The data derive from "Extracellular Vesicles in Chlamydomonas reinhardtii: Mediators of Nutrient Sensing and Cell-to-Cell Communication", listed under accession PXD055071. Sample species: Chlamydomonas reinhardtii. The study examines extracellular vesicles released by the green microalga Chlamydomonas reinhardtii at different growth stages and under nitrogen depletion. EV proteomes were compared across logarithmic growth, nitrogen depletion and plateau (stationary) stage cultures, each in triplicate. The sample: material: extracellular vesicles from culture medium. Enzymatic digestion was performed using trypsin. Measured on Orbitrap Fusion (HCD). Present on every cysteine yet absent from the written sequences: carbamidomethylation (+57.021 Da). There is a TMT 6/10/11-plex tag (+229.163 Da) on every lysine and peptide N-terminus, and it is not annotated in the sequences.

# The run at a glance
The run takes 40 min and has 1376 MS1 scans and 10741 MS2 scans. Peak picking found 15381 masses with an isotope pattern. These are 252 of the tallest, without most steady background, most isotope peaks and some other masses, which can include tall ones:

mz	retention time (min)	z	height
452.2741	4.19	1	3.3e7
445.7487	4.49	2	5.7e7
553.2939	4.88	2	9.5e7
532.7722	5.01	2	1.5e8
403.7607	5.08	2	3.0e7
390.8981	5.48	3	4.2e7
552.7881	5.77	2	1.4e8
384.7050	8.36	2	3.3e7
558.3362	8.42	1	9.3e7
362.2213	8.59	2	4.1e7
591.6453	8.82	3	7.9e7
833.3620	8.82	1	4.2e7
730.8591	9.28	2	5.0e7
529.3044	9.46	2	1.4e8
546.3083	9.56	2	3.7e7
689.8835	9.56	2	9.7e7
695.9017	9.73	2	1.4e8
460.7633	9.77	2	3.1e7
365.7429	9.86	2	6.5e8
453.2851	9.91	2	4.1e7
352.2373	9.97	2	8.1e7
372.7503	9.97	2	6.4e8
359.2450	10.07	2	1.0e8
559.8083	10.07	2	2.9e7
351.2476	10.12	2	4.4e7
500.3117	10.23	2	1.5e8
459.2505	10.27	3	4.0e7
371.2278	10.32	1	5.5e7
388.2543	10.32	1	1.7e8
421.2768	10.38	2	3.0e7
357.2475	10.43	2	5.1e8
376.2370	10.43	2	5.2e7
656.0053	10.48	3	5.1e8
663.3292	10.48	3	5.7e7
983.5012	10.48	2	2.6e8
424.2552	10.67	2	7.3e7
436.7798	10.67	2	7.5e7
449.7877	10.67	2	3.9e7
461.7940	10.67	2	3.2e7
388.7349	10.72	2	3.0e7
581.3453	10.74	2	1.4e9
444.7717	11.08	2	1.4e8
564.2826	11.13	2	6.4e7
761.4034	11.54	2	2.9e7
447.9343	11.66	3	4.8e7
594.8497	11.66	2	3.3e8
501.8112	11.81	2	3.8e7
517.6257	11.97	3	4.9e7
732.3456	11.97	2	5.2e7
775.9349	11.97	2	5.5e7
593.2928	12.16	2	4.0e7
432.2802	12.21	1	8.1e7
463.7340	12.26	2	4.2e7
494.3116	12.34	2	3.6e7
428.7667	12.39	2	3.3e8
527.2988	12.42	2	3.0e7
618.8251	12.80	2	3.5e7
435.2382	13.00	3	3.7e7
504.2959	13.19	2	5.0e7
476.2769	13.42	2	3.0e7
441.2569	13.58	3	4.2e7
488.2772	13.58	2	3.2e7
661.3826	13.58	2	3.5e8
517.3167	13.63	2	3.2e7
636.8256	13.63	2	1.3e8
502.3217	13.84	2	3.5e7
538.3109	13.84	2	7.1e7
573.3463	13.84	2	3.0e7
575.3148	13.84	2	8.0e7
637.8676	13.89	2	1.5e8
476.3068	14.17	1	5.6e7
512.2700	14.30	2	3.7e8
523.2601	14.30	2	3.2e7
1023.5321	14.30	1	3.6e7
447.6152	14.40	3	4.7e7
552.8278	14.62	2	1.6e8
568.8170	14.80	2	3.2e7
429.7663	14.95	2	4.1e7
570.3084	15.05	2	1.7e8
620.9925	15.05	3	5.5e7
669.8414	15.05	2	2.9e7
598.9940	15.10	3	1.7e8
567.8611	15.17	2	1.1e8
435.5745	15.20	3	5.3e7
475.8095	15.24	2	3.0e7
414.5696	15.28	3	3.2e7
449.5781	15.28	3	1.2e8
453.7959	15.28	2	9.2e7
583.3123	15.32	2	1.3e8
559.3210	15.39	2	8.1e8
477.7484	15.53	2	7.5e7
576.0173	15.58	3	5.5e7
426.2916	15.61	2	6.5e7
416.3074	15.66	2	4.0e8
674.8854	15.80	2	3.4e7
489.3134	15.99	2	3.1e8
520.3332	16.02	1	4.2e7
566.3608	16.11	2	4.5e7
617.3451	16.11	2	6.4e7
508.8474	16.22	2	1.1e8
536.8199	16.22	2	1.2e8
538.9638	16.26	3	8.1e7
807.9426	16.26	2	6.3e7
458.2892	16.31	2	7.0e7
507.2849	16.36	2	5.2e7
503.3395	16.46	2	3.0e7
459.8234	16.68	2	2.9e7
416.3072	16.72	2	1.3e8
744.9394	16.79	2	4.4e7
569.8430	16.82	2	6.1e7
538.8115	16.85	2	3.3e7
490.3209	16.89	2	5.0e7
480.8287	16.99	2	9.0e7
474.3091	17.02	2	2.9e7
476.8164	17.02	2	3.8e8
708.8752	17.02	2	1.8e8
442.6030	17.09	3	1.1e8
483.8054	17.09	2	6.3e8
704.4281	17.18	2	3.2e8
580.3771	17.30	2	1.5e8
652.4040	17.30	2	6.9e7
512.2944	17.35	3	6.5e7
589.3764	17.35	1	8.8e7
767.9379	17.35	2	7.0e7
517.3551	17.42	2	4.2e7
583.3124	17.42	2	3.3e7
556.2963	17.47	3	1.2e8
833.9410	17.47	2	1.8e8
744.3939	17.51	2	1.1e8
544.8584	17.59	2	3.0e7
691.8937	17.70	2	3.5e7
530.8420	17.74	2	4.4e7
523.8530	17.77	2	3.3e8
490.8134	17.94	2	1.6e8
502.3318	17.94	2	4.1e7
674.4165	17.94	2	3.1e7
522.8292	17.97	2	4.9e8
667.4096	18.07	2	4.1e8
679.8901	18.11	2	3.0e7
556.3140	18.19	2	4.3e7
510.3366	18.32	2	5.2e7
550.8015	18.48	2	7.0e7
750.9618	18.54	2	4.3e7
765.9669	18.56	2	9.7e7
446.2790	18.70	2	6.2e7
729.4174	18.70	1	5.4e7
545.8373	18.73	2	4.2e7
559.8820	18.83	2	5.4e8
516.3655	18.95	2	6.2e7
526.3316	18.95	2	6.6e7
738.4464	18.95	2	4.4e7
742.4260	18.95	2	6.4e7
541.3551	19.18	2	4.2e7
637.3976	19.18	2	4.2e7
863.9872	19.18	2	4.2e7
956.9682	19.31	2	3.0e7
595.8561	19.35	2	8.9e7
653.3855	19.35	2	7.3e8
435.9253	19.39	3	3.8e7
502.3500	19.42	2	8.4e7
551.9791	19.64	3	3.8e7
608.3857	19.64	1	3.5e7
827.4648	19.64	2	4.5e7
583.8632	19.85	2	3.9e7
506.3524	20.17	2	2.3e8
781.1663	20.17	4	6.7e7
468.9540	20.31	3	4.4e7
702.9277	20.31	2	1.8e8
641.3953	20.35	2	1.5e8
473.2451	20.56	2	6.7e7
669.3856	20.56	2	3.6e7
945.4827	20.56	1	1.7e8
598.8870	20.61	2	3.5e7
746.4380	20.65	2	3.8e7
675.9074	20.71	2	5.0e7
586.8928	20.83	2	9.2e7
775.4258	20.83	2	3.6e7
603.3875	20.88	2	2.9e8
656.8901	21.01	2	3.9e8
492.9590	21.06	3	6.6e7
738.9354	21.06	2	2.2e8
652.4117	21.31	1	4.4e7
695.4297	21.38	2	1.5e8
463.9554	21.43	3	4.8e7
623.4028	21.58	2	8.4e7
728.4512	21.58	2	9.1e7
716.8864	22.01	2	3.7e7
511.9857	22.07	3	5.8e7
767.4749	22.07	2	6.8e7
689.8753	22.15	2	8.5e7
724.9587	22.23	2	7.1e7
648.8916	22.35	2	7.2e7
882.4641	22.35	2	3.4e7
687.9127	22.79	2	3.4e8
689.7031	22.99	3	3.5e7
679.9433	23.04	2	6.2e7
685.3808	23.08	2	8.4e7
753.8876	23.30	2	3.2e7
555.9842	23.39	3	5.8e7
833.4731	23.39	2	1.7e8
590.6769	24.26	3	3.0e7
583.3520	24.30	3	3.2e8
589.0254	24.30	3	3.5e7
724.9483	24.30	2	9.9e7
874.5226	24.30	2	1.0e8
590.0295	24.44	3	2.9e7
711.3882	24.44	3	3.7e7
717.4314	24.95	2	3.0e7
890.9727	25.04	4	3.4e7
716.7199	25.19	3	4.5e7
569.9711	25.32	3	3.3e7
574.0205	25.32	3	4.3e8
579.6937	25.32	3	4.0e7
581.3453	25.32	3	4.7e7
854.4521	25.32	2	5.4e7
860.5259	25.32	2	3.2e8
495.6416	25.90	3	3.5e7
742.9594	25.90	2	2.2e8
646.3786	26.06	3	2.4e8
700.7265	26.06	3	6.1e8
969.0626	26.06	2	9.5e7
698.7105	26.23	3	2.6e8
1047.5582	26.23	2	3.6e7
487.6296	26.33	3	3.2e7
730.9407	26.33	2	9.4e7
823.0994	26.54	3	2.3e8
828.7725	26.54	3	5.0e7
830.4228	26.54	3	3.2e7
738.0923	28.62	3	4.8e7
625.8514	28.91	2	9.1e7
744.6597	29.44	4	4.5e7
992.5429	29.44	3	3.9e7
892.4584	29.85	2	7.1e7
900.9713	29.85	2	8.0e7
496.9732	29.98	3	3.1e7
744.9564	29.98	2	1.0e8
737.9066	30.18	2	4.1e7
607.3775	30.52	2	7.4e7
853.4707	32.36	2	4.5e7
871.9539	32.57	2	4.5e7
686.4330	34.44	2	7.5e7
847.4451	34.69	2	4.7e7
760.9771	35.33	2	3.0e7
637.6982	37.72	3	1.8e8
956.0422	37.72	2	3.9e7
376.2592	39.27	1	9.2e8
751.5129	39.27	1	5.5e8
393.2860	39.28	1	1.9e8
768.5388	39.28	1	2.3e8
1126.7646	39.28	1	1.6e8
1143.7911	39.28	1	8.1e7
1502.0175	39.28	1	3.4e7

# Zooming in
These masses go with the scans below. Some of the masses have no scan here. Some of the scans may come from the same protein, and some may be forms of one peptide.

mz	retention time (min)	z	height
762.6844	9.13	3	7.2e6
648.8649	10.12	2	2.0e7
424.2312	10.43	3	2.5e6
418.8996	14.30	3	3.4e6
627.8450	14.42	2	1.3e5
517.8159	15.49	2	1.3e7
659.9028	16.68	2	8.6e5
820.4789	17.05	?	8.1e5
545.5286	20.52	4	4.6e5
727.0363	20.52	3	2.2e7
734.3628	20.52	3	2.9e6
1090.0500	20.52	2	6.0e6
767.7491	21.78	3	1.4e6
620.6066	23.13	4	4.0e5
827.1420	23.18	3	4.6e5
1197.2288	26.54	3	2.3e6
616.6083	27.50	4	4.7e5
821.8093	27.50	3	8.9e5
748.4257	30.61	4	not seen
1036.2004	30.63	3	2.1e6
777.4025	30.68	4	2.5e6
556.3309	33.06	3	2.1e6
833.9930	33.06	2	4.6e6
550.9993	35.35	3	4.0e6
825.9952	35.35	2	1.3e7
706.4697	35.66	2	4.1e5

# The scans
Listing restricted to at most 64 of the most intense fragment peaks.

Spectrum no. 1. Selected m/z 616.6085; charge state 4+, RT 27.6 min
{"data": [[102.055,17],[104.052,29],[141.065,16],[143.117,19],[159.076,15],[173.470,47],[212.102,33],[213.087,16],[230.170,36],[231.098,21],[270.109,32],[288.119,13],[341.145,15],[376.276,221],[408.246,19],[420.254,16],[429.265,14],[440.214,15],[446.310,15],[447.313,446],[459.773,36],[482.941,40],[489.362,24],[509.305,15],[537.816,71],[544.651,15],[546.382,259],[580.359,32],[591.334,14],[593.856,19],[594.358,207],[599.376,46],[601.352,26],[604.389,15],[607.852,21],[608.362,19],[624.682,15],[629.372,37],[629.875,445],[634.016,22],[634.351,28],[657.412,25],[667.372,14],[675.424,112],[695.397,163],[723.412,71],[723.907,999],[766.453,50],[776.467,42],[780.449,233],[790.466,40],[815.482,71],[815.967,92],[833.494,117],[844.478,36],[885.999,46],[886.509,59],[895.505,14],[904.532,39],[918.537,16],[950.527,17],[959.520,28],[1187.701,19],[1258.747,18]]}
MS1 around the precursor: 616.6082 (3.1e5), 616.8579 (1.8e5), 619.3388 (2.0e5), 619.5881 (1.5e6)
Peaks accounted for: 376.28 -> y1 +K; 447.31 -> y2 +A; 546.38 -> y3 +V; 675.42 -> y4 +E; 776.47 -> y5 +T; 833.49 -> y6 +G; 904.53 -> y7 +A; 918.54 -> b4; 459.77 -> b4++; 509.31 -> b5++ +V; 537.82 -> b6++ +G; 1187.70 -> b7 +L; 594.36 -> b7++; 1258.75 -> b8 +A; 629.88 -> b8++; 695.40 -> b9++ +M; 723.91 -> b10++ +G; 780.45 -> b11++ +I; 815.97 -> b12++ +A; 844.48 -> b13++ +G; 959.52 -> b15++ +TE; 657.41 -> y4-H2O; 815.48 -> y6-H2O; 408.25 -> y6-H2O++; 886.00 -> b14-H2O++; 141.07 -> int GT-H2O; 159.08 -> int GT; 213.09 -> int TE-H2O; 231.10 -> int TE; 270.11 -> int GTE-H2O; 288.12 -> int GTE; 102.06 -> imm E; 104.05 -> imm M; 230.17 -> cleaved tag; 886.51 -> b14-H2O++ iso1
ID: KESDVGLAMGIAGTEVAK, confident, 99%

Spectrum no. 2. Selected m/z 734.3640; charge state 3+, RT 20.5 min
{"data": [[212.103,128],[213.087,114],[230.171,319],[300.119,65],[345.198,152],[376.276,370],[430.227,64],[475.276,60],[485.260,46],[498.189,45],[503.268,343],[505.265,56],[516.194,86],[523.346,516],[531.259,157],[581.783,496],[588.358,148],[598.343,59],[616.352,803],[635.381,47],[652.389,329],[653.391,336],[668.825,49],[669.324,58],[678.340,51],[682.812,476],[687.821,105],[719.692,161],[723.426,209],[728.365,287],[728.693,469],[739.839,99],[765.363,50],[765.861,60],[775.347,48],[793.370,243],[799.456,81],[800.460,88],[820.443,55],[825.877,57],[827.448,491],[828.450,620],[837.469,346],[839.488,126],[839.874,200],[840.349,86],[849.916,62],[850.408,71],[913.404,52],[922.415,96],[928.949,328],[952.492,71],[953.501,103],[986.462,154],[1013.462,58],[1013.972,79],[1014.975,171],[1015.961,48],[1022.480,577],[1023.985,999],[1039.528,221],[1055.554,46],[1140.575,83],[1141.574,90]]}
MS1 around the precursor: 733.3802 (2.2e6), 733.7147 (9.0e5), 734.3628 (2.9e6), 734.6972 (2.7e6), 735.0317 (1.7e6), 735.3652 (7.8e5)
Peaks accounted for: 376.28 -> y1 +K; 523.35 -> y2 +F; 652.39 -> y3 +E; 723.43 -> y4 +A; 837.47 -> y5 +N; 581.78 -> y8++ +STD[Cation:Na]; 687.82 -> y10++ +PD; 793.37 -> y12++ +PN; 849.92 -> y13++ +L; 928.95 -> y15++ +GT; 345.20 -> b1 +D; 503.27 -> b3 +GT; 616.35 -> b4 +L; 827.45 -> b6 +PN; 1039.53 -> b8 +PD; 820.44 -> y5-NH3; 485.26 -> b3-H2O; 598.34 -> b4-H2O; 475.28 -> a3; 588.36 -> a4; 799.46 -> a6; 728.37 -> parent-H2O+++; 728.69 -> parent-NH3+++; 212.10 -> int PN; 213.09 -> int PD; 300.12 -> int PDS; 230.17 -> cleaved tag
ID: DGTLPNPDSTDNAEFK with a sodium ion in place of a proton (+21.982 Da); the site is not settled, fairly confident, 90%

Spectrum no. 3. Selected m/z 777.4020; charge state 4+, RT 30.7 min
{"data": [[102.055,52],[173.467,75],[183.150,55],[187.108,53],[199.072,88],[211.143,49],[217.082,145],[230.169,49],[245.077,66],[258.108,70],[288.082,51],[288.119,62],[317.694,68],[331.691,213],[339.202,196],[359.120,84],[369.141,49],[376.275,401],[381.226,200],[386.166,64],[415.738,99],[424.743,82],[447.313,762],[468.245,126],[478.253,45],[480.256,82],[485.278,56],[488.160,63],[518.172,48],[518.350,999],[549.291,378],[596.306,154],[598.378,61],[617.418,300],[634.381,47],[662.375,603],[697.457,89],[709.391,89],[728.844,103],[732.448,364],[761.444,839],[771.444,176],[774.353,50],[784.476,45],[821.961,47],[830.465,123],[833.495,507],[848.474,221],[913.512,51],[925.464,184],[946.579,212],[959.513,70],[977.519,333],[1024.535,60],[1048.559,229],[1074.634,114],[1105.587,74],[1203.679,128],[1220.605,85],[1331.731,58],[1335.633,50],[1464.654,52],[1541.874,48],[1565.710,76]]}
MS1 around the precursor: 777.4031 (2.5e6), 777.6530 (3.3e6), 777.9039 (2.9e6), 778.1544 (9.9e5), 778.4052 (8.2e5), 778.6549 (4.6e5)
Peaks accounted for: 376.28 -> y1 +K; 447.31 -> y2 +A; 518.35 -> y3 +A; 617.42 -> y4 +V; 732.45 -> y5 +D; 833.50 -> y6 +T; 946.58 -> y7 +L; 1074.63 -> y8 +Q; 1203.68 -> y9 +E; 1331.73 -> y10 +Q; 1541.87 -> y12 +PL; 771.44 -> y12++; 821.96 -> y13++ +T; 478.25 -> b2 +TM[Oxidation]; 549.29 -> b3 +A; 662.38 -> b4 +L; 761.44 -> b5 +V; 848.47 -> b6 +S; 977.52 -> b7 +E; 1048.56 -> b8 +A; 1105.59 -> b9 +G; 1220.61 -> b10 +D; 1335.63 -> b11 +D; 1565.71 -> b13 +ET; 598.38 -> b4-CH4SO; 784.48 -> b6-CH4SO; 830.47 -> b6-H2O; 959.51 -> b7-H2O; 634.38 -> a4; 183.15 -> int PL-CO; 187.11 -> int VS; 199.07 -> int SE-H2O; 211.14 -> int PL; 217.08 -> int SE; 245.08 -> int DE; 258.11 -> int QE; 288.08 -> int GDD; 288.12 -> int SEA; 339.20 -> int PLQ; 359.12 -> int AGDD; 386.17 -> int QEQ; 468.25 -> int PLQE; 596.31 -> int PLQEQ; 709.39 -> int PLQEQL; 102.06 -> imm E; 230.17 -> cleaved tag
ID: TM[Oxidation]ALVSEAGDDETPLQEQLTDVAAK, confident, 99%

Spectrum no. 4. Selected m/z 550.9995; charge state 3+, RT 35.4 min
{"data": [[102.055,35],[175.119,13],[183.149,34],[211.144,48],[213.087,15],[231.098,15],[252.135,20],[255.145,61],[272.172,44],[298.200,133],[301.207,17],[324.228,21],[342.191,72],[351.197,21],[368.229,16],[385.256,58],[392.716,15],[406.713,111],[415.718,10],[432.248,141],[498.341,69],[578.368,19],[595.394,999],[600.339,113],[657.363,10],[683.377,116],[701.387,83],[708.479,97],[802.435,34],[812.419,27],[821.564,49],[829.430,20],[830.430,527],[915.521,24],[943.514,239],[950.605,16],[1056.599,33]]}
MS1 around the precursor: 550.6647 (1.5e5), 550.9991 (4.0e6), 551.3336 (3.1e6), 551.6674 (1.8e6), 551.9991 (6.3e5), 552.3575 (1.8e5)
Peaks accounted for: 175.12 -> y1 +R; 272.17 -> y2 +P; 385.26 -> y3 +L; 498.34 -> y4 +L; 595.39 -> y5 +P; 298.20 -> y5++; 708.48 -> y6 +I; 821.56 -> y7 +L; 950.61 -> y8 +E; 301.21 -> b1 +A; 432.25 -> b2 +M; 600.34 -> b4 +PA; 701.39 -> b5 +T; 830.43 -> b6 +E; 943.51 -> b7 +L; 1056.60 -> b8 +I; 255.15 -> y2-NH3; 368.23 -> y3-NH3; 578.37 -> y5-NH3; 683.38 -> b5-H2O; 812.42 -> b6-H2O; 802.44 -> a6; 915.52 -> a7; 183.15 -> int IP-CO; 211.14 -> int IP; 213.09 -> int TE-H2O; 231.10 -> int TE; 324.23 -> int LIP; 102.06 -> imm E
ID: AMPATELIPLLPR, confident, 99%

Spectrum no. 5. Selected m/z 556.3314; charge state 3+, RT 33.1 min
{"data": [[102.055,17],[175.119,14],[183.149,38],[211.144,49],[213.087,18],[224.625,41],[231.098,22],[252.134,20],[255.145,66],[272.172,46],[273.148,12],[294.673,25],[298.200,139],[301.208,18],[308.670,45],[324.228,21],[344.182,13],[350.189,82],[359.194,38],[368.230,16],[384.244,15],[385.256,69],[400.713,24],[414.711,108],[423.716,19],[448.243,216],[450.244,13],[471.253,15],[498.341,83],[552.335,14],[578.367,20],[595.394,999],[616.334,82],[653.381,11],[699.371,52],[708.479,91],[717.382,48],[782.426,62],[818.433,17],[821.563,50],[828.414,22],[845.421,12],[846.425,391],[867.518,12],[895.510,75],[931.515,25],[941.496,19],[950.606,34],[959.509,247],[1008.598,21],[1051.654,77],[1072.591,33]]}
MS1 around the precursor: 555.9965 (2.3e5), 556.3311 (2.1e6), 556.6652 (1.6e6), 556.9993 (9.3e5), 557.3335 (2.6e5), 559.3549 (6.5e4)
Compared with scan 4, this peptide measures about 16.00 Da heavier. Recurring here: scan 4's y2, y3, y4, y5, y5++, y6, y7 and y8. Moved by the same mass: that scan's b2 to 448.24, b4 to 616.33, b5 to 717.38, b6 to 846.43, b7 to 959.51.
Peaks accounted for: 175.12 -> y1 +R; 272.17 -> y2 +P; 385.26 -> y3 +L; 498.34 -> y4 +L; 595.39 -> y5 +P; 298.20 -> y5++; 708.48 -> y6 +I; 821.56 -> y7 +L; 950.61 -> y8 +E; 1051.65 -> y9 +T; 301.21 -> b1 +A; 448.24 -> b2 +M[Oxidation]; 616.33 -> b4 +PA; 717.38 -> b5 +T; 846.43 -> b6 +E; 959.51 -> b7 +L; 1072.59 -> b8 +I; 255.15 -> y2-NH3; 368.23 -> y3-NH3; 578.37 -> y5-NH3; 384.24 -> b2-CH4SO; 552.34 -> b4-CH4SO; 653.38 -> b5-CH4SO; 699.37 -> b5-H2O; 782.43 -> b6-CH4SO; 828.41 -> b6-H2O; 895.51 -> b7-CH4SO; 941.50 -> b7-H2O; 1008.60 -> b8-CH4SO; 818.43 -> a6; 931.52 -> a7; 183.15 -> int IP-CO; 211.14 -> int IP; 213.09 -> int TE-H2O; 231.10 -> int TE; 324.23 -> int LIP; 344.18 -> int TEL; 102.06 -> imm E
ID: AM[Oxidation]PATELIPLLPR, confident, 99%

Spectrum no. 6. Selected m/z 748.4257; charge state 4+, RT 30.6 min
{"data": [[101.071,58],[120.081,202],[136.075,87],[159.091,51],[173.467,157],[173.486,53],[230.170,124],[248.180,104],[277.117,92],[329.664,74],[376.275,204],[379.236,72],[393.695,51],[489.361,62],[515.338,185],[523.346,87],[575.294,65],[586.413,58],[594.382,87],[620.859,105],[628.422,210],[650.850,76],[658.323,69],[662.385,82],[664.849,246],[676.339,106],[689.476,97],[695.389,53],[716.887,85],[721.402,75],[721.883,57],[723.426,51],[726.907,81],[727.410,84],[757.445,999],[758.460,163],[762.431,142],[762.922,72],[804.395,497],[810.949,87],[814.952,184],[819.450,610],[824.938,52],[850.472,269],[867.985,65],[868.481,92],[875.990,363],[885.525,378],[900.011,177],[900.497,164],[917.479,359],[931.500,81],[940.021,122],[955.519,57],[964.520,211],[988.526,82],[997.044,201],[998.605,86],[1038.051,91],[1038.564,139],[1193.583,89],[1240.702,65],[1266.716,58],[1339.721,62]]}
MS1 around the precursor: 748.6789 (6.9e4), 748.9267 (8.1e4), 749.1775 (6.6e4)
Peaks accounted for: 376.28 -> y1 +K; 523.35 -> y2 +F; 594.38 -> y3 +A; 723.43 -> y4 +E; 662.39 -> y7++ +KDQ; 726.91 -> y8++ +E; 762.43 -> y9++ +A; 819.45 -> y10++ +N; 875.99 -> y11++ +I; 940.02 -> y12++ +Q; 997.04 -> y13++ +N; 515.34 -> b3 +TIA; 628.42 -> b4 +L; 885.53 -> b6 +EQ; 998.61 -> b7 +L; 1240.70 -> b9 +NQ; 931.50 -> y12-NH3++; 988.53 -> y13-NH3++; 101.07 -> imm Q; 120.08 -> imm F; 230.17 -> cleaved tag; 727.41 -> y8++ iso1
ID: TIALEQLNQINAEKDQEAFK, confident, 99%

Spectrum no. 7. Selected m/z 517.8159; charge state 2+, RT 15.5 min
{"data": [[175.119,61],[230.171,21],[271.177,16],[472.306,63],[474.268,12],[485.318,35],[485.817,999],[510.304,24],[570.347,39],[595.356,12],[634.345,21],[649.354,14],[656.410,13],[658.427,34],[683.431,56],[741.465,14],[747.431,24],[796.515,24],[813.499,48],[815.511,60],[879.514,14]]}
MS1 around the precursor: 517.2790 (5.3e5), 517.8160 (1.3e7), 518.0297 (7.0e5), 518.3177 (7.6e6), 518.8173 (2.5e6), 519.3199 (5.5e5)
Peaks accounted for: 175.12 -> y1 +R; 658.43 -> y6; 634.35 -> b4; 747.43 -> b5 +L; 271.18 -> y2-NH3; 570.35 -> b4-CH4SO; 683.43 -> b5-CH4SO; 796.52 -> b6-CH4SO; 485.82 -> parent-CH4SO++; 230.17 -> cleaved tag
ID: M[Oxidation]ASVLLR, fairly confident, 90%

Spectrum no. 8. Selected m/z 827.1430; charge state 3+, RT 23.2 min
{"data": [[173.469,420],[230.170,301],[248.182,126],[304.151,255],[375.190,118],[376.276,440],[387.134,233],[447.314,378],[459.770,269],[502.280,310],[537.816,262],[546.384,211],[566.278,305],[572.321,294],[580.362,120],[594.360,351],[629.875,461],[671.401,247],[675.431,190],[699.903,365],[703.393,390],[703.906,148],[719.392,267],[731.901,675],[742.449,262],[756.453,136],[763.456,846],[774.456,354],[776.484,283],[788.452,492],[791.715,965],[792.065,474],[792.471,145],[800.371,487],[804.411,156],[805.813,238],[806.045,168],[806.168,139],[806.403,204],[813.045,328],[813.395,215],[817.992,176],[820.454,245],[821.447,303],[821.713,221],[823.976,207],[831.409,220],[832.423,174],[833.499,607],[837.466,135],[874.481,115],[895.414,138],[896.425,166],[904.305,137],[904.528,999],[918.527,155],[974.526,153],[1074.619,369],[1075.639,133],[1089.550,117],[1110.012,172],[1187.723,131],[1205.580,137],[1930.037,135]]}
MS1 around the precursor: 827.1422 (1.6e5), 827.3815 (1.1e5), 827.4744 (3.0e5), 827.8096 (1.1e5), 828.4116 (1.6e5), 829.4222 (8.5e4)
Against scan 1, this peptide measures about 16.00 Da heavier. The peaks in common include scan 1's b8++, y1, y2, y3, y4, y5, y6 and y7. Shifted by that mass, divided by the ion's charge: that scan's b9++ to 703.39, b10++ to 731.90, b11++ to 788.45, b12++ to 823.98.
Peaks accounted for: 376.28 -> y1 +K; 447.31 -> y2 +A; 546.38 -> y3 +V; 675.43 -> y4 +E; 776.48 -> y5 +T; 833.50 -> y6 +G; 904.53 -> y7 +A; 918.53 -> b4; 459.77 -> b4++; 1074.62 -> b6 +VG; 537.82 -> b6++; 1187.72 -> b7 +L; 594.36 -> b7++; 629.88 -> b8++ +A; 703.39 -> b9++ +M[Oxidation]; 731.90 -> b10++ +G; 788.45 -> b11++ +I; 823.98 -> b12++ +A; 805.81 -> parent-CH4SO+++; 230.17 -> cleaved tag
ID: KESDVGLAM[Oxidation]GIAGTEVAK, confident, 98%

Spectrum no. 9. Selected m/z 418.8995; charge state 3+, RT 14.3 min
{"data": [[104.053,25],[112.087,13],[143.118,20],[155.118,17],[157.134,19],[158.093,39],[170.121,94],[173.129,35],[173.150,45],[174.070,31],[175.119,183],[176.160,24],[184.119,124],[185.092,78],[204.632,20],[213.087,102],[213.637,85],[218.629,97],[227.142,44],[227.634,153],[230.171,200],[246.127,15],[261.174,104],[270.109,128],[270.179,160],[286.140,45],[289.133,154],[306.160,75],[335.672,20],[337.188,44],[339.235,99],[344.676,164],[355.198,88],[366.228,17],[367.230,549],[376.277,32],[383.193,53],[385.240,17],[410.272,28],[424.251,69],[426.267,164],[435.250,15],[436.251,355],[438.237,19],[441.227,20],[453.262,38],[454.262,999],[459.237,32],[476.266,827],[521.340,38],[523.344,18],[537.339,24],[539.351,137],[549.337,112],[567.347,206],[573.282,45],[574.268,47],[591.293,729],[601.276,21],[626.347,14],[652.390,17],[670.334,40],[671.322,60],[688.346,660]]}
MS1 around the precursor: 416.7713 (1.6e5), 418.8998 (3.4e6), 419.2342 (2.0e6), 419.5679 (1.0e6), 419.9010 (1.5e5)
Peaks accounted for: 175.12 -> y1 +R; 306.16 -> y2 +M; 476.27 -> y4 +GI; 591.29 -> y5 +D; 688.35 -> y6 +P; 344.68 -> y6++; 367.23 -> b1 +H; 184.12 -> b1++; 454.26 -> b2 +S; 227.63 -> b2++; 567.35 -> b3 +L; 158.09 -> y1-NH3; 289.13 -> y2-NH3; 459.24 -> y4-NH3; 573.28 -> y5-H2O; 574.27 -> y5-NH3; 670.33 -> y6-H2O; 671.32 -> y6-NH3; 335.67 -> y6-H2O++; 436.25 -> b2-H2O; 218.63 -> b2-H2O++; 549.34 -> b3-H2O; 339.24 -> a1; 426.27 -> a2; 539.35 -> a3; 185.09 -> int PD-CO; 213.09 -> int PD; 270.11 -> int PDG; 286.14 -> int DGI; 383.19 -> int LPDG; 104.05 -> imm M; 112.09 -> imm R-NH3; 230.17 -> cleaved tag
ID: HSLPDGIMR, confident, 99%

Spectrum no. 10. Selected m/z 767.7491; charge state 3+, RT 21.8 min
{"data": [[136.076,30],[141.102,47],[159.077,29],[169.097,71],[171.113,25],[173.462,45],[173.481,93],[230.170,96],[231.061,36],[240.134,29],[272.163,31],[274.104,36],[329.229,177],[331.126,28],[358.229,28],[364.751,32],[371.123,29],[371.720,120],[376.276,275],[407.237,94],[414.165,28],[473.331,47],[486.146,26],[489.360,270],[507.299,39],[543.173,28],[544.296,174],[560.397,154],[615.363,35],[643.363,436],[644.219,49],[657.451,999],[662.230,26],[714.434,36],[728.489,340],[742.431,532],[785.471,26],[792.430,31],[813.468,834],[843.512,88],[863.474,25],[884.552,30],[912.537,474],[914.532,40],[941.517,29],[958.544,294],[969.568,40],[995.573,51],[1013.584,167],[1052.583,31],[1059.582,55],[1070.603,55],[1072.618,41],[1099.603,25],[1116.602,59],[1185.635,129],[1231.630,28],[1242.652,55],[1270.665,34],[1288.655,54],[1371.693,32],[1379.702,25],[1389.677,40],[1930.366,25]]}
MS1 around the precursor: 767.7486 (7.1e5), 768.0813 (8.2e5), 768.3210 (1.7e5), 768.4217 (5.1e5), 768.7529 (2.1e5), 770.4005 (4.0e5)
Peaks accounted for: 376.28 -> y1 +K; 489.36 -> y2 +L; 560.40 -> y3 +A; 657.45 -> y4 +P; 329.23 -> y4++; 728.49 -> y5 +A; 364.75 -> y5++; 843.51 -> y6 +D; 958.54 -> y7 +N[Deamidated]; 1059.58 -> y8 +T; 1116.60 -> y9 +G; 1231.63 -> y10 +D; 1288.66 -> y11 +G; 358.23 -> b1 +Q; 544.30 -> b3 +GE; 643.36 -> b4 +V; 742.43 -> b5 +V; 813.47 -> b6 +A; 912.54 -> b7 +V; 1013.58 -> b8 +T; 1070.60 -> b9 +G; 1185.64 -> b10 +D; 1242.65 -> b11 +G; 941.52 -> y7-NH3; 1371.69 -> y12-H2O; 995.57 -> b8-H2O; 615.36 -> a4; 714.43 -> a5; 785.47 -> a6; 141.10 -> int AP-CO; 159.08 -> int TG; 169.10 -> int AP; 171.11 -> int VA; 231.06 -> int N[Deamidated]D; 240.13 -> int APA; 272.16 -> int AVT; 274.10 -> int TGD; 331.13 -> int TGDG; 230.17 -> cleaved tag
ID: QGEVVAVTGDGTN[Deamidated]DAPALK, confident, 99%

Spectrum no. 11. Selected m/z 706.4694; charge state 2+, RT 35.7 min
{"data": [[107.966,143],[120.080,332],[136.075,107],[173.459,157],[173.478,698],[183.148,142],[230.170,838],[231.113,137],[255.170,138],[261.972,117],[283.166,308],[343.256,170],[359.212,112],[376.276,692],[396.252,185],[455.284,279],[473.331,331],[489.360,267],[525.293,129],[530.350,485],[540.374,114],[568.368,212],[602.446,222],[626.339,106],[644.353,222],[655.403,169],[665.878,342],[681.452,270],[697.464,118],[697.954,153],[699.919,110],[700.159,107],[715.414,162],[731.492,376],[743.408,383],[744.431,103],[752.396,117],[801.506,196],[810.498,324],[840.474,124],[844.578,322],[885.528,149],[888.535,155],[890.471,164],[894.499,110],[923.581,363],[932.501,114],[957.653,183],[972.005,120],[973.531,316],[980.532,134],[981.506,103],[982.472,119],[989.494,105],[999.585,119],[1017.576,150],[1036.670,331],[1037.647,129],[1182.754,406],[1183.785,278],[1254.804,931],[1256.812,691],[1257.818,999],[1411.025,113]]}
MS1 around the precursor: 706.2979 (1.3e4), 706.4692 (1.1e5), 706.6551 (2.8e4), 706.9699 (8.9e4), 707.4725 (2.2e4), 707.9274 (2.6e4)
Peaks accounted for: 376.28 -> y1 +K; 489.36 -> y2 +L; 602.45 -> y3 +L; 731.49 -> y4 +E; 844.58 -> y5 +L; 957.65 -> y6 +L; 455.28 -> b2 +PQ; 568.37 -> b3 +L; 681.45 -> b4 +L; 810.50 -> b5 +E; 923.58 -> b6 +L; 1036.67 -> b7 +L; 540.37 -> a3; 697.46 -> parent-H2O++; 697.95 -> parent-NH3++; 230.17 -> cleaved tag
ID: PQLLELLK, confident, 99%

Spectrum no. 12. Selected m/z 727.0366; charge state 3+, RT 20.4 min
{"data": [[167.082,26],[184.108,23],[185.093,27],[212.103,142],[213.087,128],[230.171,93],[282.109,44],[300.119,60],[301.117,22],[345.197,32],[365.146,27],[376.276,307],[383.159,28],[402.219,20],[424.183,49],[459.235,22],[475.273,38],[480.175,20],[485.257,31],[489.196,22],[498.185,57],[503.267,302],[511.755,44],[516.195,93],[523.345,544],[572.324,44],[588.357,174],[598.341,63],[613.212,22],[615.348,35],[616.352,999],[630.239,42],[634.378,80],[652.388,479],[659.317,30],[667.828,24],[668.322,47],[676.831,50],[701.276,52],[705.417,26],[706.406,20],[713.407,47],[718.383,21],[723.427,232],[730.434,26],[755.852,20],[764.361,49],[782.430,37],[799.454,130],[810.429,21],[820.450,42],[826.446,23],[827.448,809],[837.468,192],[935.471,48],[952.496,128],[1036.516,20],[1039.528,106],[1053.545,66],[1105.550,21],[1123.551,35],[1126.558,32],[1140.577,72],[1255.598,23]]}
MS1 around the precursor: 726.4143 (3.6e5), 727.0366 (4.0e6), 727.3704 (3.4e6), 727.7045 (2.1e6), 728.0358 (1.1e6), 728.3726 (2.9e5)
Compared with scan 2, this peptide measures about 21.98 Da lighter. Recurring here: that scan's b4, b6, b8, y1, y2, y3, y4 and y5. Shifted by that mass, divided by the ion's charge: scan 2's y10++ to 676.83.
Peaks accounted for: 376.28 -> y1 +K; 523.35 -> y2 +F; 652.39 -> y3 +E; 723.43 -> y4 +A; 837.47 -> y5 +N; 952.50 -> y6 +D; 1053.55 -> y7 +T; 1140.58 -> y8 +S; 1255.60 -> y9 +D; 676.83 -> y10++ +P; 345.20 -> b1 +D; 402.22 -> b2 +G; 503.27 -> b3 +T; 616.35 -> b4 +L; 713.41 -> b5 +P; 827.45 -> b6 +N; 1039.53 -> b8 +PD; 1126.56 -> b9 +S; 634.38 -> y3-H2O; 705.42 -> y4-H2O; 820.45 -> y5-NH3; 935.47 -> y6-NH3; 1036.52 -> y7-NH3; 1123.55 -> y8-NH3; 667.83 -> y10-H2O++; 668.32 -> y10-NH3++; 485.26 -> b3-H2O; 598.34 -> b4-H2O; 475.27 -> a3; 588.36 -> a4; 799.45 -> a6; 184.11 -> int PN-CO; 185.09 -> int PD-CO; 212.10 -> int PN; 213.09 -> int PD; 282.11 -> int PDS-H2O; 300.12 -> int PDS; 301.12 -> int DNA; 424.18 -> int PNPD; 516.20 -> int PDSTD; 630.24 -> int PDSTDN; 230.17 -> cleaved tag
ID: DGTLPNPDSTDNAEFK, confident, 99%

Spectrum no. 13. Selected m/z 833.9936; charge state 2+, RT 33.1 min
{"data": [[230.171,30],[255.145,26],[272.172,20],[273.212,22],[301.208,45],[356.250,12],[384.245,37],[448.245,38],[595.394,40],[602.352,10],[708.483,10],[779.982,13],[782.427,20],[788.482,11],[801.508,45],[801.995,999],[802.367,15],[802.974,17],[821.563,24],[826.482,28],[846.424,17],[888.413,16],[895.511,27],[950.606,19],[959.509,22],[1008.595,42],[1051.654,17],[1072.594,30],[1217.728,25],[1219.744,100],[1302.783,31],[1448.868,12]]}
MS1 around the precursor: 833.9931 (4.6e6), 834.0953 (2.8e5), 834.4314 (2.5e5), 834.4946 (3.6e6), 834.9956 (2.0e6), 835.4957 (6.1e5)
The same neutral mass as scan 5, in a different charge state and at about the same time. Shared peaks include scan 5's b7, b8, y2, y5, y6, y7, y8 and y9.
Peaks accounted for: 272.17 -> y2 +PR; 595.39 -> y5 +PLL; 708.48 -> y6 +I; 821.56 -> y7 +L; 950.61 -> y8 +E; 1051.65 -> y9 +T; 1219.74 -> y11 +PA; 301.21 -> b1 +A; 448.25 -> b2 +M[Oxidation]; 846.42 -> b6; 959.51 -> b7 +L; 1072.59 -> b8 +I; 255.15 -> y2-NH3; 1302.78 -> y12-CH4SO; 384.25 -> b2-CH4SO; 782.43 -> b6-CH4SO; 895.51 -> b7-CH4SO; 1008.60 -> b8-CH4SO; 273.21 -> a1; 802.00 -> parent-CH4SO++; 230.17 -> cleaved tag
ID: AM[Oxidation]PATELIPLLPR, confident, 99%

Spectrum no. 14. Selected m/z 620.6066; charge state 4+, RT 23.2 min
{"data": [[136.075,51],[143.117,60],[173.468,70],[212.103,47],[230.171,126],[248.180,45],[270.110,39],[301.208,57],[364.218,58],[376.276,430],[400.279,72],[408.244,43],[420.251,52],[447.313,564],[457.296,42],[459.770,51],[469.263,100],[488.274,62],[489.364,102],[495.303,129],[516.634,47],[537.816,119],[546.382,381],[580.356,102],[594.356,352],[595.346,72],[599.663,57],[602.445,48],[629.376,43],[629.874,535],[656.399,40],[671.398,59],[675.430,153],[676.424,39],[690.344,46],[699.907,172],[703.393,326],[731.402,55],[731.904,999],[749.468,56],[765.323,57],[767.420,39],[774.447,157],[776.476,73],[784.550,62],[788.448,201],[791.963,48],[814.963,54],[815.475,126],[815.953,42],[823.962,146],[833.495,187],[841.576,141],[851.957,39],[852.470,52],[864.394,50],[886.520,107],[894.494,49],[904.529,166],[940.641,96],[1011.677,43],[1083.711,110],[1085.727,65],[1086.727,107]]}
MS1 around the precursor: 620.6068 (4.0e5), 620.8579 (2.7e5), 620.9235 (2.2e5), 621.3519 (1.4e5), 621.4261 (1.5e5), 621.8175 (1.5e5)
The same neutral mass as scan 8, in a different charge state and at about the same time. Shared peaks include scan 8's b12++, y1, y2, y3, y4, y5, y6 and y7.
Peaks accounted for: 376.28 -> y1 +K; 447.31 -> y2 +A; 546.38 -> y3 +V; 675.43 -> y4 +E; 776.48 -> y5 +T; 833.50 -> y6 +G; 904.53 -> y7 +A; 459.77 -> b4++; 537.82 -> b6++ +VG; 594.36 -> b7++ +L; 629.87 -> b8++ +A; 703.39 -> b9++ +M[Oxidation]; 731.90 -> b10++ +G; 788.45 -> b11++ +I; 823.96 -> b12++ +A; 852.47 -> b13++ +G; 408.24 -> y6-H2O++; 886.52 -> y7-H2O; 814.96 -> b12-H2O++; 894.49 -> b14-NH3++; 230.17 -> cleaved tag
ID: KESDVGLAM[Oxidation]GIAGTEVAK, confident, 98%

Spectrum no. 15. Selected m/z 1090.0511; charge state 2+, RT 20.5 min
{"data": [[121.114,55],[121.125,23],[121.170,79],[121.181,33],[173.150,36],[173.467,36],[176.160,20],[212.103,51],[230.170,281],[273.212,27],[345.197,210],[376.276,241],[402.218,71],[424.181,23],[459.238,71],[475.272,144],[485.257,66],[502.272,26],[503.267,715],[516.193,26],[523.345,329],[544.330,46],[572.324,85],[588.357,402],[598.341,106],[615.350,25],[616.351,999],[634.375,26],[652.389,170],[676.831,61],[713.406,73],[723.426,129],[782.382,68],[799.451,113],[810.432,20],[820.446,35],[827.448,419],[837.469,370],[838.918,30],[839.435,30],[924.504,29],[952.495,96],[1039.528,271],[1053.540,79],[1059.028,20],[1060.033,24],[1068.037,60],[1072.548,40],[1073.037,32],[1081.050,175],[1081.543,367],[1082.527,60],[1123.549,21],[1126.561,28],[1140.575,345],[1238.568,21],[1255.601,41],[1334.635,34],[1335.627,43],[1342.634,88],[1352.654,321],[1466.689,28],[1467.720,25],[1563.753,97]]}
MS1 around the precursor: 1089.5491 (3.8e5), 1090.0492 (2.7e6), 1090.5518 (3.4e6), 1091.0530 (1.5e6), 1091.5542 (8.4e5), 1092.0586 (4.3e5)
Same neutral mass as scan 12, at another charge and at about the same time. Recurring here: that scan's y3, y4, y5, y6, y7, y8, y9 and y10++.
Peaks accounted for: 376.28 -> y1 +K; 523.35 -> y2 +F; 652.39 -> y3 +E; 723.43 -> y4 +A; 837.47 -> y5 +N; 952.50 -> y6 +D; 1053.54 -> y7 +T; 1140.58 -> y8 +S; 1255.60 -> y9 +D; 1352.65 -> y10 +P; 676.83 -> y10++; 1466.69 -> y11 +N; 1563.75 -> y12 +P; 782.38 -> y12++; 838.92 -> y13++ +L; 345.20 -> b1 +D; 402.22 -> b2 +G; 503.27 -> b3 +T; 616.35 -> b4 +L; 713.41 -> b5 +P; 827.45 -> b6 +N; 924.50 -> b7 +P; 1039.53 -> b8 +D; 1126.56 -> b9 +S; 1342.63 -> b11 +TD; 634.38 -> y3-H2O; 820.45 -> y5-NH3; 1123.55 -> y8-NH3; 1238.57 -> y9-NH3; 1334.64 -> y10-H2O; 1335.63 -> y10-NH3; 485.26 -> b3-H2O; 598.34 -> b4-H2O; 475.27 -> a3; 588.36 -> a4; 799.45 -> a6; 1081.05 -> parent-H2O++; 1081.54 -> parent-NH3++; 212.10 -> int PN; 424.18 -> int PNPD; 516.19 -> int PDSTD; 230.17 -> cleaved tag
ID: DGTLPNPDSTDNAEFK, confident, 99%

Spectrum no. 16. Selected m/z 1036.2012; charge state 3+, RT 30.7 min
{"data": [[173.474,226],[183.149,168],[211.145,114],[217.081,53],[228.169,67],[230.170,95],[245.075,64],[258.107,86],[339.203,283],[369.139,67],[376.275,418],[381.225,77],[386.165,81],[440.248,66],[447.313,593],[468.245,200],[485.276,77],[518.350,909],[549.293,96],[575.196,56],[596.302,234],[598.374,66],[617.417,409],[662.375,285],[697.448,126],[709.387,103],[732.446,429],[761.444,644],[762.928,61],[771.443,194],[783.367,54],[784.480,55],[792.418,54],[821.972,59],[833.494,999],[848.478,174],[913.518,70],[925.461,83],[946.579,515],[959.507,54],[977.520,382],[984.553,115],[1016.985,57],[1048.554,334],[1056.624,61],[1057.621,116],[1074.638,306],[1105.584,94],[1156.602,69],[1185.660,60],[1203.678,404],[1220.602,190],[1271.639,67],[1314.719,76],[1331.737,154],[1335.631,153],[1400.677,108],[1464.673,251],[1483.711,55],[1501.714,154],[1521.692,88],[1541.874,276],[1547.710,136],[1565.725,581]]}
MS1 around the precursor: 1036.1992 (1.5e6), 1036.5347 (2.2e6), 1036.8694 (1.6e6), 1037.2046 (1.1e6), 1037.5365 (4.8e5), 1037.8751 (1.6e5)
The same neutral mass as scan 3, in a different charge state and at about the same time. The peaks in common include scan 3's y6, y7, y8, y9, y10, y12, y12++ and y13++.
Peaks accounted for: 376.28 -> y1 +K; 447.31 -> y2 +A; 518.35 -> y3 +A; 617.42 -> y4 +V; 732.45 -> y5 +D; 833.49 -> y6 +T; 946.58 -> y7 +L; 1074.64 -> y8 +Q; 1203.68 -> y9 +E; 1331.74 -> y10 +Q; 1541.87 -> y12 +PL; 771.44 -> y12++; 821.97 -> y13++ +T; 549.29 -> b3 +TM[Oxidation]A; 662.38 -> b4 +L; 761.44 -> b5 +V; 848.48 -> b6 +S; 977.52 -> b7 +E; 1048.55 -> b8 +A; 1105.58 -> b9 +G; 1220.60 -> b10 +D; 1335.63 -> b11 +D; 1464.67 -> b12 +E; 1565.73 -> b13 +T; 1056.62 -> y8-H2O; 1185.66 -> y9-H2O; 1314.72 -> y10-NH3; 762.93 -> y12-NH3++; 598.37 -> b4-CH4SO; 697.45 -> b5-CH4SO; 784.48 -> b6-CH4SO; 913.52 -> b7-CH4SO; 959.51 -> b7-H2O; 984.55 -> b8-CH4SO; 1156.60 -> b10-CH4SO; 1271.64 -> b11-CH4SO; 1400.68 -> b12-CH4SO; 1501.71 -> b13-CH4SO; 1547.71 -> b13-H2O; 183.15 -> int PL-CO; 211.15 -> int PL; 217.08 -> int SE; 245.08 -> int DE; 258.11 -> int QE; 339.20 -> int PLQ; 386.17 -> int QEQ; 440.25 -> int TPLQ; 468.25 -> int PLQE; 596.30 -> int PLQEQ; 709.39 -> int PLQEQL; 230.17 -> cleaved tag
ID: TM[Oxidation]ALVSEAGDDETPLQEQLTDVAAK, confident, 99%

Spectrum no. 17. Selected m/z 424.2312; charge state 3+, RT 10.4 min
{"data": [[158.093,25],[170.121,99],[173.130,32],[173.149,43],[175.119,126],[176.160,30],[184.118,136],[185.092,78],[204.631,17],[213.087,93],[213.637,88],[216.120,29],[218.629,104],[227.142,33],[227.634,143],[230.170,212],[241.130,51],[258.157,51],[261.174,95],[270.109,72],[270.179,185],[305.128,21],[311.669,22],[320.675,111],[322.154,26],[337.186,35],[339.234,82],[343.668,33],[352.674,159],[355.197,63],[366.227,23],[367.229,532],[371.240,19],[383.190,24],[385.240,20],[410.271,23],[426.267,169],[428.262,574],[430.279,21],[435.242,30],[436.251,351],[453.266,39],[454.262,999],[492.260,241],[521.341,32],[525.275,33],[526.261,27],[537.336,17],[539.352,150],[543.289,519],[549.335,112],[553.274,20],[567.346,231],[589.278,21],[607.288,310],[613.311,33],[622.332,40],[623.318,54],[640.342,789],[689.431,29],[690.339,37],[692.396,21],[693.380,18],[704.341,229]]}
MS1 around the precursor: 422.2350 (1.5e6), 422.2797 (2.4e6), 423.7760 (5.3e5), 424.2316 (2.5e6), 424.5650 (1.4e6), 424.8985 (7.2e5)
Relative to scan 9, this peptide measures about 16.00 Da heavier. Shared peaks include scan 9's b1, b1++, b2, b2++, b3 and y1. Shifted by that mass, divided by the ion's charge: scan 9's y2 to 322.15, y4 to 492.26, y5 to 607.29, y6 to 704.34, y6++ to 352.67.
Peaks accounted for: 175.12 -> y1 +R; 322.15 -> y2 +M[Oxidation]; 435.24 -> y3 +I; 492.26 -> y4 +G; 607.29 -> y5 +D; 704.34 -> y6 +P; 352.67 -> y6++; 367.23 -> b1 +H; 184.12 -> b1++; 454.26 -> b2 +S; 227.63 -> b2++; 567.35 -> b3 +L; 158.09 -> y1-NH3; 258.16 -> y2-CH4SO; 305.13 -> y2-NH3; 371.24 -> y3-CH4SO; 428.26 -> y4-CH4SO; 543.29 -> y5-CH4SO; 589.28 -> y5-H2O; 640.34 -> y6-CH4SO; 320.68 -> y6-CH4SO++; 343.67 -> y6-H2O++; 436.25 -> b2-H2O; 218.63 -> b2-H2O++; 549.34 -> b3-H2O; 339.23 -> a1; 426.27 -> a2; 539.35 -> a3; 185.09 -> int PD-CO; 213.09 -> int PD; 270.11 -> int PDG; 383.19 -> int LPDG; 230.17 -> cleaved tag
ID: HSLPDGIM[Oxidation]R, confident, 99%

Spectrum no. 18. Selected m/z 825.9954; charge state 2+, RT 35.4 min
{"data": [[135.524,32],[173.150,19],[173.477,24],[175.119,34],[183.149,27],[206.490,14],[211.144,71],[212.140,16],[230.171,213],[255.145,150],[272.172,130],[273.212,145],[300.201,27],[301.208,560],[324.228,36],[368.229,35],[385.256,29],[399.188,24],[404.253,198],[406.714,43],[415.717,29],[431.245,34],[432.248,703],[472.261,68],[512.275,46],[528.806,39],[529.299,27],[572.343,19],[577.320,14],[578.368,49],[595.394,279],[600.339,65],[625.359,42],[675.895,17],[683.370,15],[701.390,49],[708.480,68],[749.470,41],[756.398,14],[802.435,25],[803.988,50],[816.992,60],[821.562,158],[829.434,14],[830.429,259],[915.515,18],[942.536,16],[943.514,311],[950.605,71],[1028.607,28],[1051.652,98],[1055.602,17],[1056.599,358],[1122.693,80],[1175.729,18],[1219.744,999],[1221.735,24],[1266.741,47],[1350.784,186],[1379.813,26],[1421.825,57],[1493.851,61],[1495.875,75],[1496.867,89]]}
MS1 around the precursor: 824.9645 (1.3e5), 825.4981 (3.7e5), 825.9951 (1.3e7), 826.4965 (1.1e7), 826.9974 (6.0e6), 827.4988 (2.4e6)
The same neutral mass as scan 4, at another charge and at about the same time. The peaks in common include scan 4's b8, y1, y2, y3, y5, y6, y7 and y8.
Peaks accounted for: 175.12 -> y1 +R; 272.17 -> y2 +P; 385.26 -> y3 +L; 595.39 -> y5 +PL; 708.48 -> y6 +I; 821.56 -> y7 +L; 950.61 -> y8 +E; 1051.65 -> y9 +T; 1122.69 -> y10 +A; 1219.74 -> y11 +P; 1350.78 -> y12 +M; 675.90 -> y12++; 301.21 -> b1 +A; 432.25 -> b2 +M; 529.30 -> b3 +P; 600.34 -> b4 +A; 701.39 -> b5 +T; 830.43 -> b6 +E; 943.51 -> b7 +L; 1056.60 -> b8 +I; 1266.74 -> b10 +PL; 1379.81 -> b11 +L; 255.15 -> y2-NH3; 368.23 -> y3-NH3; 578.37 -> y5-NH3; 683.37 -> b5-H2O; 273.21 -> a1; 404.25 -> a2; 572.34 -> a4; 802.44 -> a6; 915.52 -> a7; 1028.61 -> a8; 816.99 -> parent-H2O++; 183.15 -> int IP-CO; 211.14 -> int IP; 324.23 -> int LIP; 399.19 -> int PATE; 512.28 -> int PATEL; 625.36 -> int PATELI; 230.17 -> cleaved tag
ID: AMPATELIPLLPR, confident, 99%

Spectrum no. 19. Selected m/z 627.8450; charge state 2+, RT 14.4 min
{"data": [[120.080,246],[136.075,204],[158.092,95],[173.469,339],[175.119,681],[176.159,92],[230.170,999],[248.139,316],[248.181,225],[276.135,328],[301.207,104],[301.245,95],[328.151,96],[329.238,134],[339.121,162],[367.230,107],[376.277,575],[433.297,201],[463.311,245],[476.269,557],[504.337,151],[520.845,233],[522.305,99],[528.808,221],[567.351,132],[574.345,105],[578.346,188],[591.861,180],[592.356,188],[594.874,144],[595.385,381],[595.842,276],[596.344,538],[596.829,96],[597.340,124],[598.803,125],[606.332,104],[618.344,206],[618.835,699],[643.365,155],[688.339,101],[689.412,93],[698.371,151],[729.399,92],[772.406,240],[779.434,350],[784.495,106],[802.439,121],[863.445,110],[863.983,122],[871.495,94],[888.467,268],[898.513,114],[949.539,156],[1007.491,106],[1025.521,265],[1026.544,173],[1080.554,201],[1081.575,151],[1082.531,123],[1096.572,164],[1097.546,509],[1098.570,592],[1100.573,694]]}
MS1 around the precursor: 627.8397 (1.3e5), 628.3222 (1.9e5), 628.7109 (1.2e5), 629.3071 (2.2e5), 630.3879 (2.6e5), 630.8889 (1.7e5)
Same neutral mass as scan 9, in a different charge state and at about the same time. The peaks in common include scan 9's b1, b3, y1, y4 and y6.
Peaks accounted for: 175.12 -> y1 +R; 476.27 -> y4 +GIM; 688.34 -> y6 +PD; 888.47 -> y8 +SL; 367.23 -> b1 +H; 567.35 -> b3 +SL; 779.43 -> b5 +PD; 949.54 -> b7 +GI; 1080.55 -> b8 +M; 158.09 -> y1-NH3; 618.84 -> parent-H2O++; 230.17 -> cleaved tag
ID: HSLPDGIMR, fairly confident, 95%

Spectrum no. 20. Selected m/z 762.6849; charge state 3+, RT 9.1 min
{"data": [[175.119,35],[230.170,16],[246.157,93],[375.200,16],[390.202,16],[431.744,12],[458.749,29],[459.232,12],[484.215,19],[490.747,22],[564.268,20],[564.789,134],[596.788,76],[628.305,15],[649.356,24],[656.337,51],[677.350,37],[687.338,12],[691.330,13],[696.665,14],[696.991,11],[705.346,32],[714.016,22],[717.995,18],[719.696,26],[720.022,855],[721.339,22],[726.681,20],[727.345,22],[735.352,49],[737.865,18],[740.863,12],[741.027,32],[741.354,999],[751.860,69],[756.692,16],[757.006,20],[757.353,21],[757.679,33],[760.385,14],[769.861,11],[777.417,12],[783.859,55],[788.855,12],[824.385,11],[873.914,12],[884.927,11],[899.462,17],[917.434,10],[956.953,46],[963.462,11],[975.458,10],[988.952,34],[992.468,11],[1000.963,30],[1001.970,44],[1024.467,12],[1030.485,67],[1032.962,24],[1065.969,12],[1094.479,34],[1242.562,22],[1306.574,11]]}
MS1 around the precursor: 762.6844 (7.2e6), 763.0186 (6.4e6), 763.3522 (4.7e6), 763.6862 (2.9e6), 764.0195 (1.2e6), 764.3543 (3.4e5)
Peaks accounted for: 175.12 -> y1 +R; 246.16 -> y2 +A; 375.20 -> y3 +E; 1094.48 -> y10; 390.20 -> b1 +C; 564.27 -> b3 +SS; 677.35 -> b4 +L; 824.39 -> b5 +M[Oxidation]; 490.75 -> b6++ +R; 596.79 -> b8++ +PD; 783.86 -> b12++; 656.34 -> y6-CH4SO; 1030.49 -> y10-CH4SO; 1242.56 -> y12-CH4SO; 760.39 -> b5-CH4SO; 963.46 -> b6-NH3; 649.36 -> a4; 741.35 -> parent-CH4SO+++; 757.01 -> parent-NH3+++; 230.17 -> cleaved tag
ID: CSSLM[Oxidation]RPDGSTEPM[Oxidation]TEAR, fairly confident, 90%

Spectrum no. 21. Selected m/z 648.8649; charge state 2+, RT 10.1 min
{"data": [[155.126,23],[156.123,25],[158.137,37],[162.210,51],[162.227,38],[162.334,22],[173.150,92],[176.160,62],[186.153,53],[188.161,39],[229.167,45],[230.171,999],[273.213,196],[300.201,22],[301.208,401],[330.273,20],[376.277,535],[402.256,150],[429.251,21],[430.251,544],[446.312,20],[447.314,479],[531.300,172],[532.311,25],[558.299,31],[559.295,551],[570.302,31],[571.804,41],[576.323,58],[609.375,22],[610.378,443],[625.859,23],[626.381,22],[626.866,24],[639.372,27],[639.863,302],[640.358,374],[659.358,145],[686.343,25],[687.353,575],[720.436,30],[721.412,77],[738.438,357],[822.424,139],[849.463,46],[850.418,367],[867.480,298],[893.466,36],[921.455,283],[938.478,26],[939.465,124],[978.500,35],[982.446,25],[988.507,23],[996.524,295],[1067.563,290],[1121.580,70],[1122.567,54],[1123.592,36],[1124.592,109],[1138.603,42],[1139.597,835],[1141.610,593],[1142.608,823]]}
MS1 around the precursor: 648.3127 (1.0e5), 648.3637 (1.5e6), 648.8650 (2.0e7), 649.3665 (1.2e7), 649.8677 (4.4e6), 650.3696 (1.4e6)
Peaks accounted for: 376.28 -> y1 +K; 447.31 -> y2 +A; 610.38 -> y3 +Y; 738.44 -> y4 +Q; 867.48 -> y5 +E; 996.52 -> y6 +E; 301.21 -> b1 +A; 430.25 -> b2 +E; 559.30 -> b3 +E; 687.35 -> b4 +Q; 850.42 -> b5 +Y; 921.46 -> b6 +A; 721.41 -> y4-NH3; 849.46 -> y5-H2O; 273.21 -> a1; 402.26 -> a2; 531.30 -> a3; 659.36 -> a4; 822.42 -> a5; 893.47 -> a6; 639.86 -> parent-H2O++; 640.36 -> parent-NH3++; 230.17 -> cleaved tag
ID: AEEQYAK, confident, 99%

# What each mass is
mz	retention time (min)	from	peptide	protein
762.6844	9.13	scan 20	CSSLM[Oxidation]RPDGSTEPM[Oxidation]TEAR	Calcium-transporting ATPase (A0A2K3E3U6)
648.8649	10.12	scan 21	AEEQYAK	Adenosylhomocysteinase (A8IXE0)
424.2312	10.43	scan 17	HSLPDGIM[Oxidation]R	Adenosylhomocysteinase (A8IXE0)
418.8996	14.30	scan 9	HSLPDGIMR	Adenosylhomocysteinase (A8IXE0)
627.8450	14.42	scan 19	HSLPDGIMR	Adenosylhomocysteinase (A8IXE0)
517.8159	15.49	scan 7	M[Oxidation]ASVLLR	Calcium-transporting ATPase (A0A2K3E3U6)
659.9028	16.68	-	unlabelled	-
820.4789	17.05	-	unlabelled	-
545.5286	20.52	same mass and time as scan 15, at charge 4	DGTLPNPDSTDNAEFK	Adenosylhomocysteinase (A8IXE0)
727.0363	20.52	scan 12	DGTLPNPDSTDNAEFK	Adenosylhomocysteinase (A8IXE0)
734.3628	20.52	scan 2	DGTLPNPDSTDNAEFK + a sodium ion in place of a proton (+21.982 Da) (site open)	Adenosylhomocysteinase (A8IXE0)
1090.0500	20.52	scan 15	DGTLPNPDSTDNAEFK	Adenosylhomocysteinase (A8IXE0)
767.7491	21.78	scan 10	QGEVVAVTGDGTN[Deamidated]DAPALK	Calcium-transporting ATPase (A0A2K3E3U6)
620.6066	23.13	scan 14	KESDVGLAM[Oxidation]GIAGTEVAK	Calcium-transporting ATPase (A0A2K3E3U6)
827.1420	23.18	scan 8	KESDVGLAM[Oxidation]GIAGTEVAK	Calcium-transporting ATPase (A0A2K3E3U6)
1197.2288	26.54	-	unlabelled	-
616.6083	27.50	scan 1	KESDVGLAMGIAGTEVAK	Calcium-transporting ATPase (A0A2K3E3U6)
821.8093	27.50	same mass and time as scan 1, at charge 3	KESDVGLAMGIAGTEVAK	Calcium-transporting ATPase (A0A2K3E3U6)
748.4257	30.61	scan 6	TIALEQLNQINAEKDQEAFK	Calcium-transporting ATPase (A0A2K3E3U6)
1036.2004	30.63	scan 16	TM[Oxidation]ALVSEAGDDETPLQEQLTDVAAK	Calcium-transporting ATPase (A0A2K3E3U6)
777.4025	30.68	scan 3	TM[Oxidation]ALVSEAGDDETPLQEQLTDVAAK	Calcium-transporting ATPase (A0A2K3E3U6)
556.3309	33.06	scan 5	AM[Oxidation]PATELIPLLPR	Calcium-transporting ATPase (A0A2K3E3U6)
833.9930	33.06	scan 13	AM[Oxidation]PATELIPLLPR	Calcium-transporting ATPase (A0A2K3E3U6)
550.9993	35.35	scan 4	AMPATELIPLLPR	Calcium-transporting ATPase (A0A2K3E3U6)
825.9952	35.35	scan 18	AMPATELIPLLPR	Calcium-transporting ATPase (A0A2K3E3U6)
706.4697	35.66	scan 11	PQLLELLK	Calcium-transporting ATPase (A0A2K3E3U6)

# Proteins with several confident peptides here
- Scans 1, 3, 4, 5, 6, 7, 8, 10, 11, 13, 14, 16, 18 and 20: 8 peptides of Calcium-transporting ATPase (CHLRE_02g145100v5, A0A2K3E3U6). These scans cover residues 23-42, 259-283, 412-419, 482-488, 510-527, 640-652 and 674-709 of its 1184 residues.
- Scans 2, 9, 12, 15, 17, 19 and 21: 3 peptides of Adenosylhomocysteinase (CHLRE_03g204250v5, A8IXE0). These scans cover residues 152-174 and 245-253 of its 483 residues.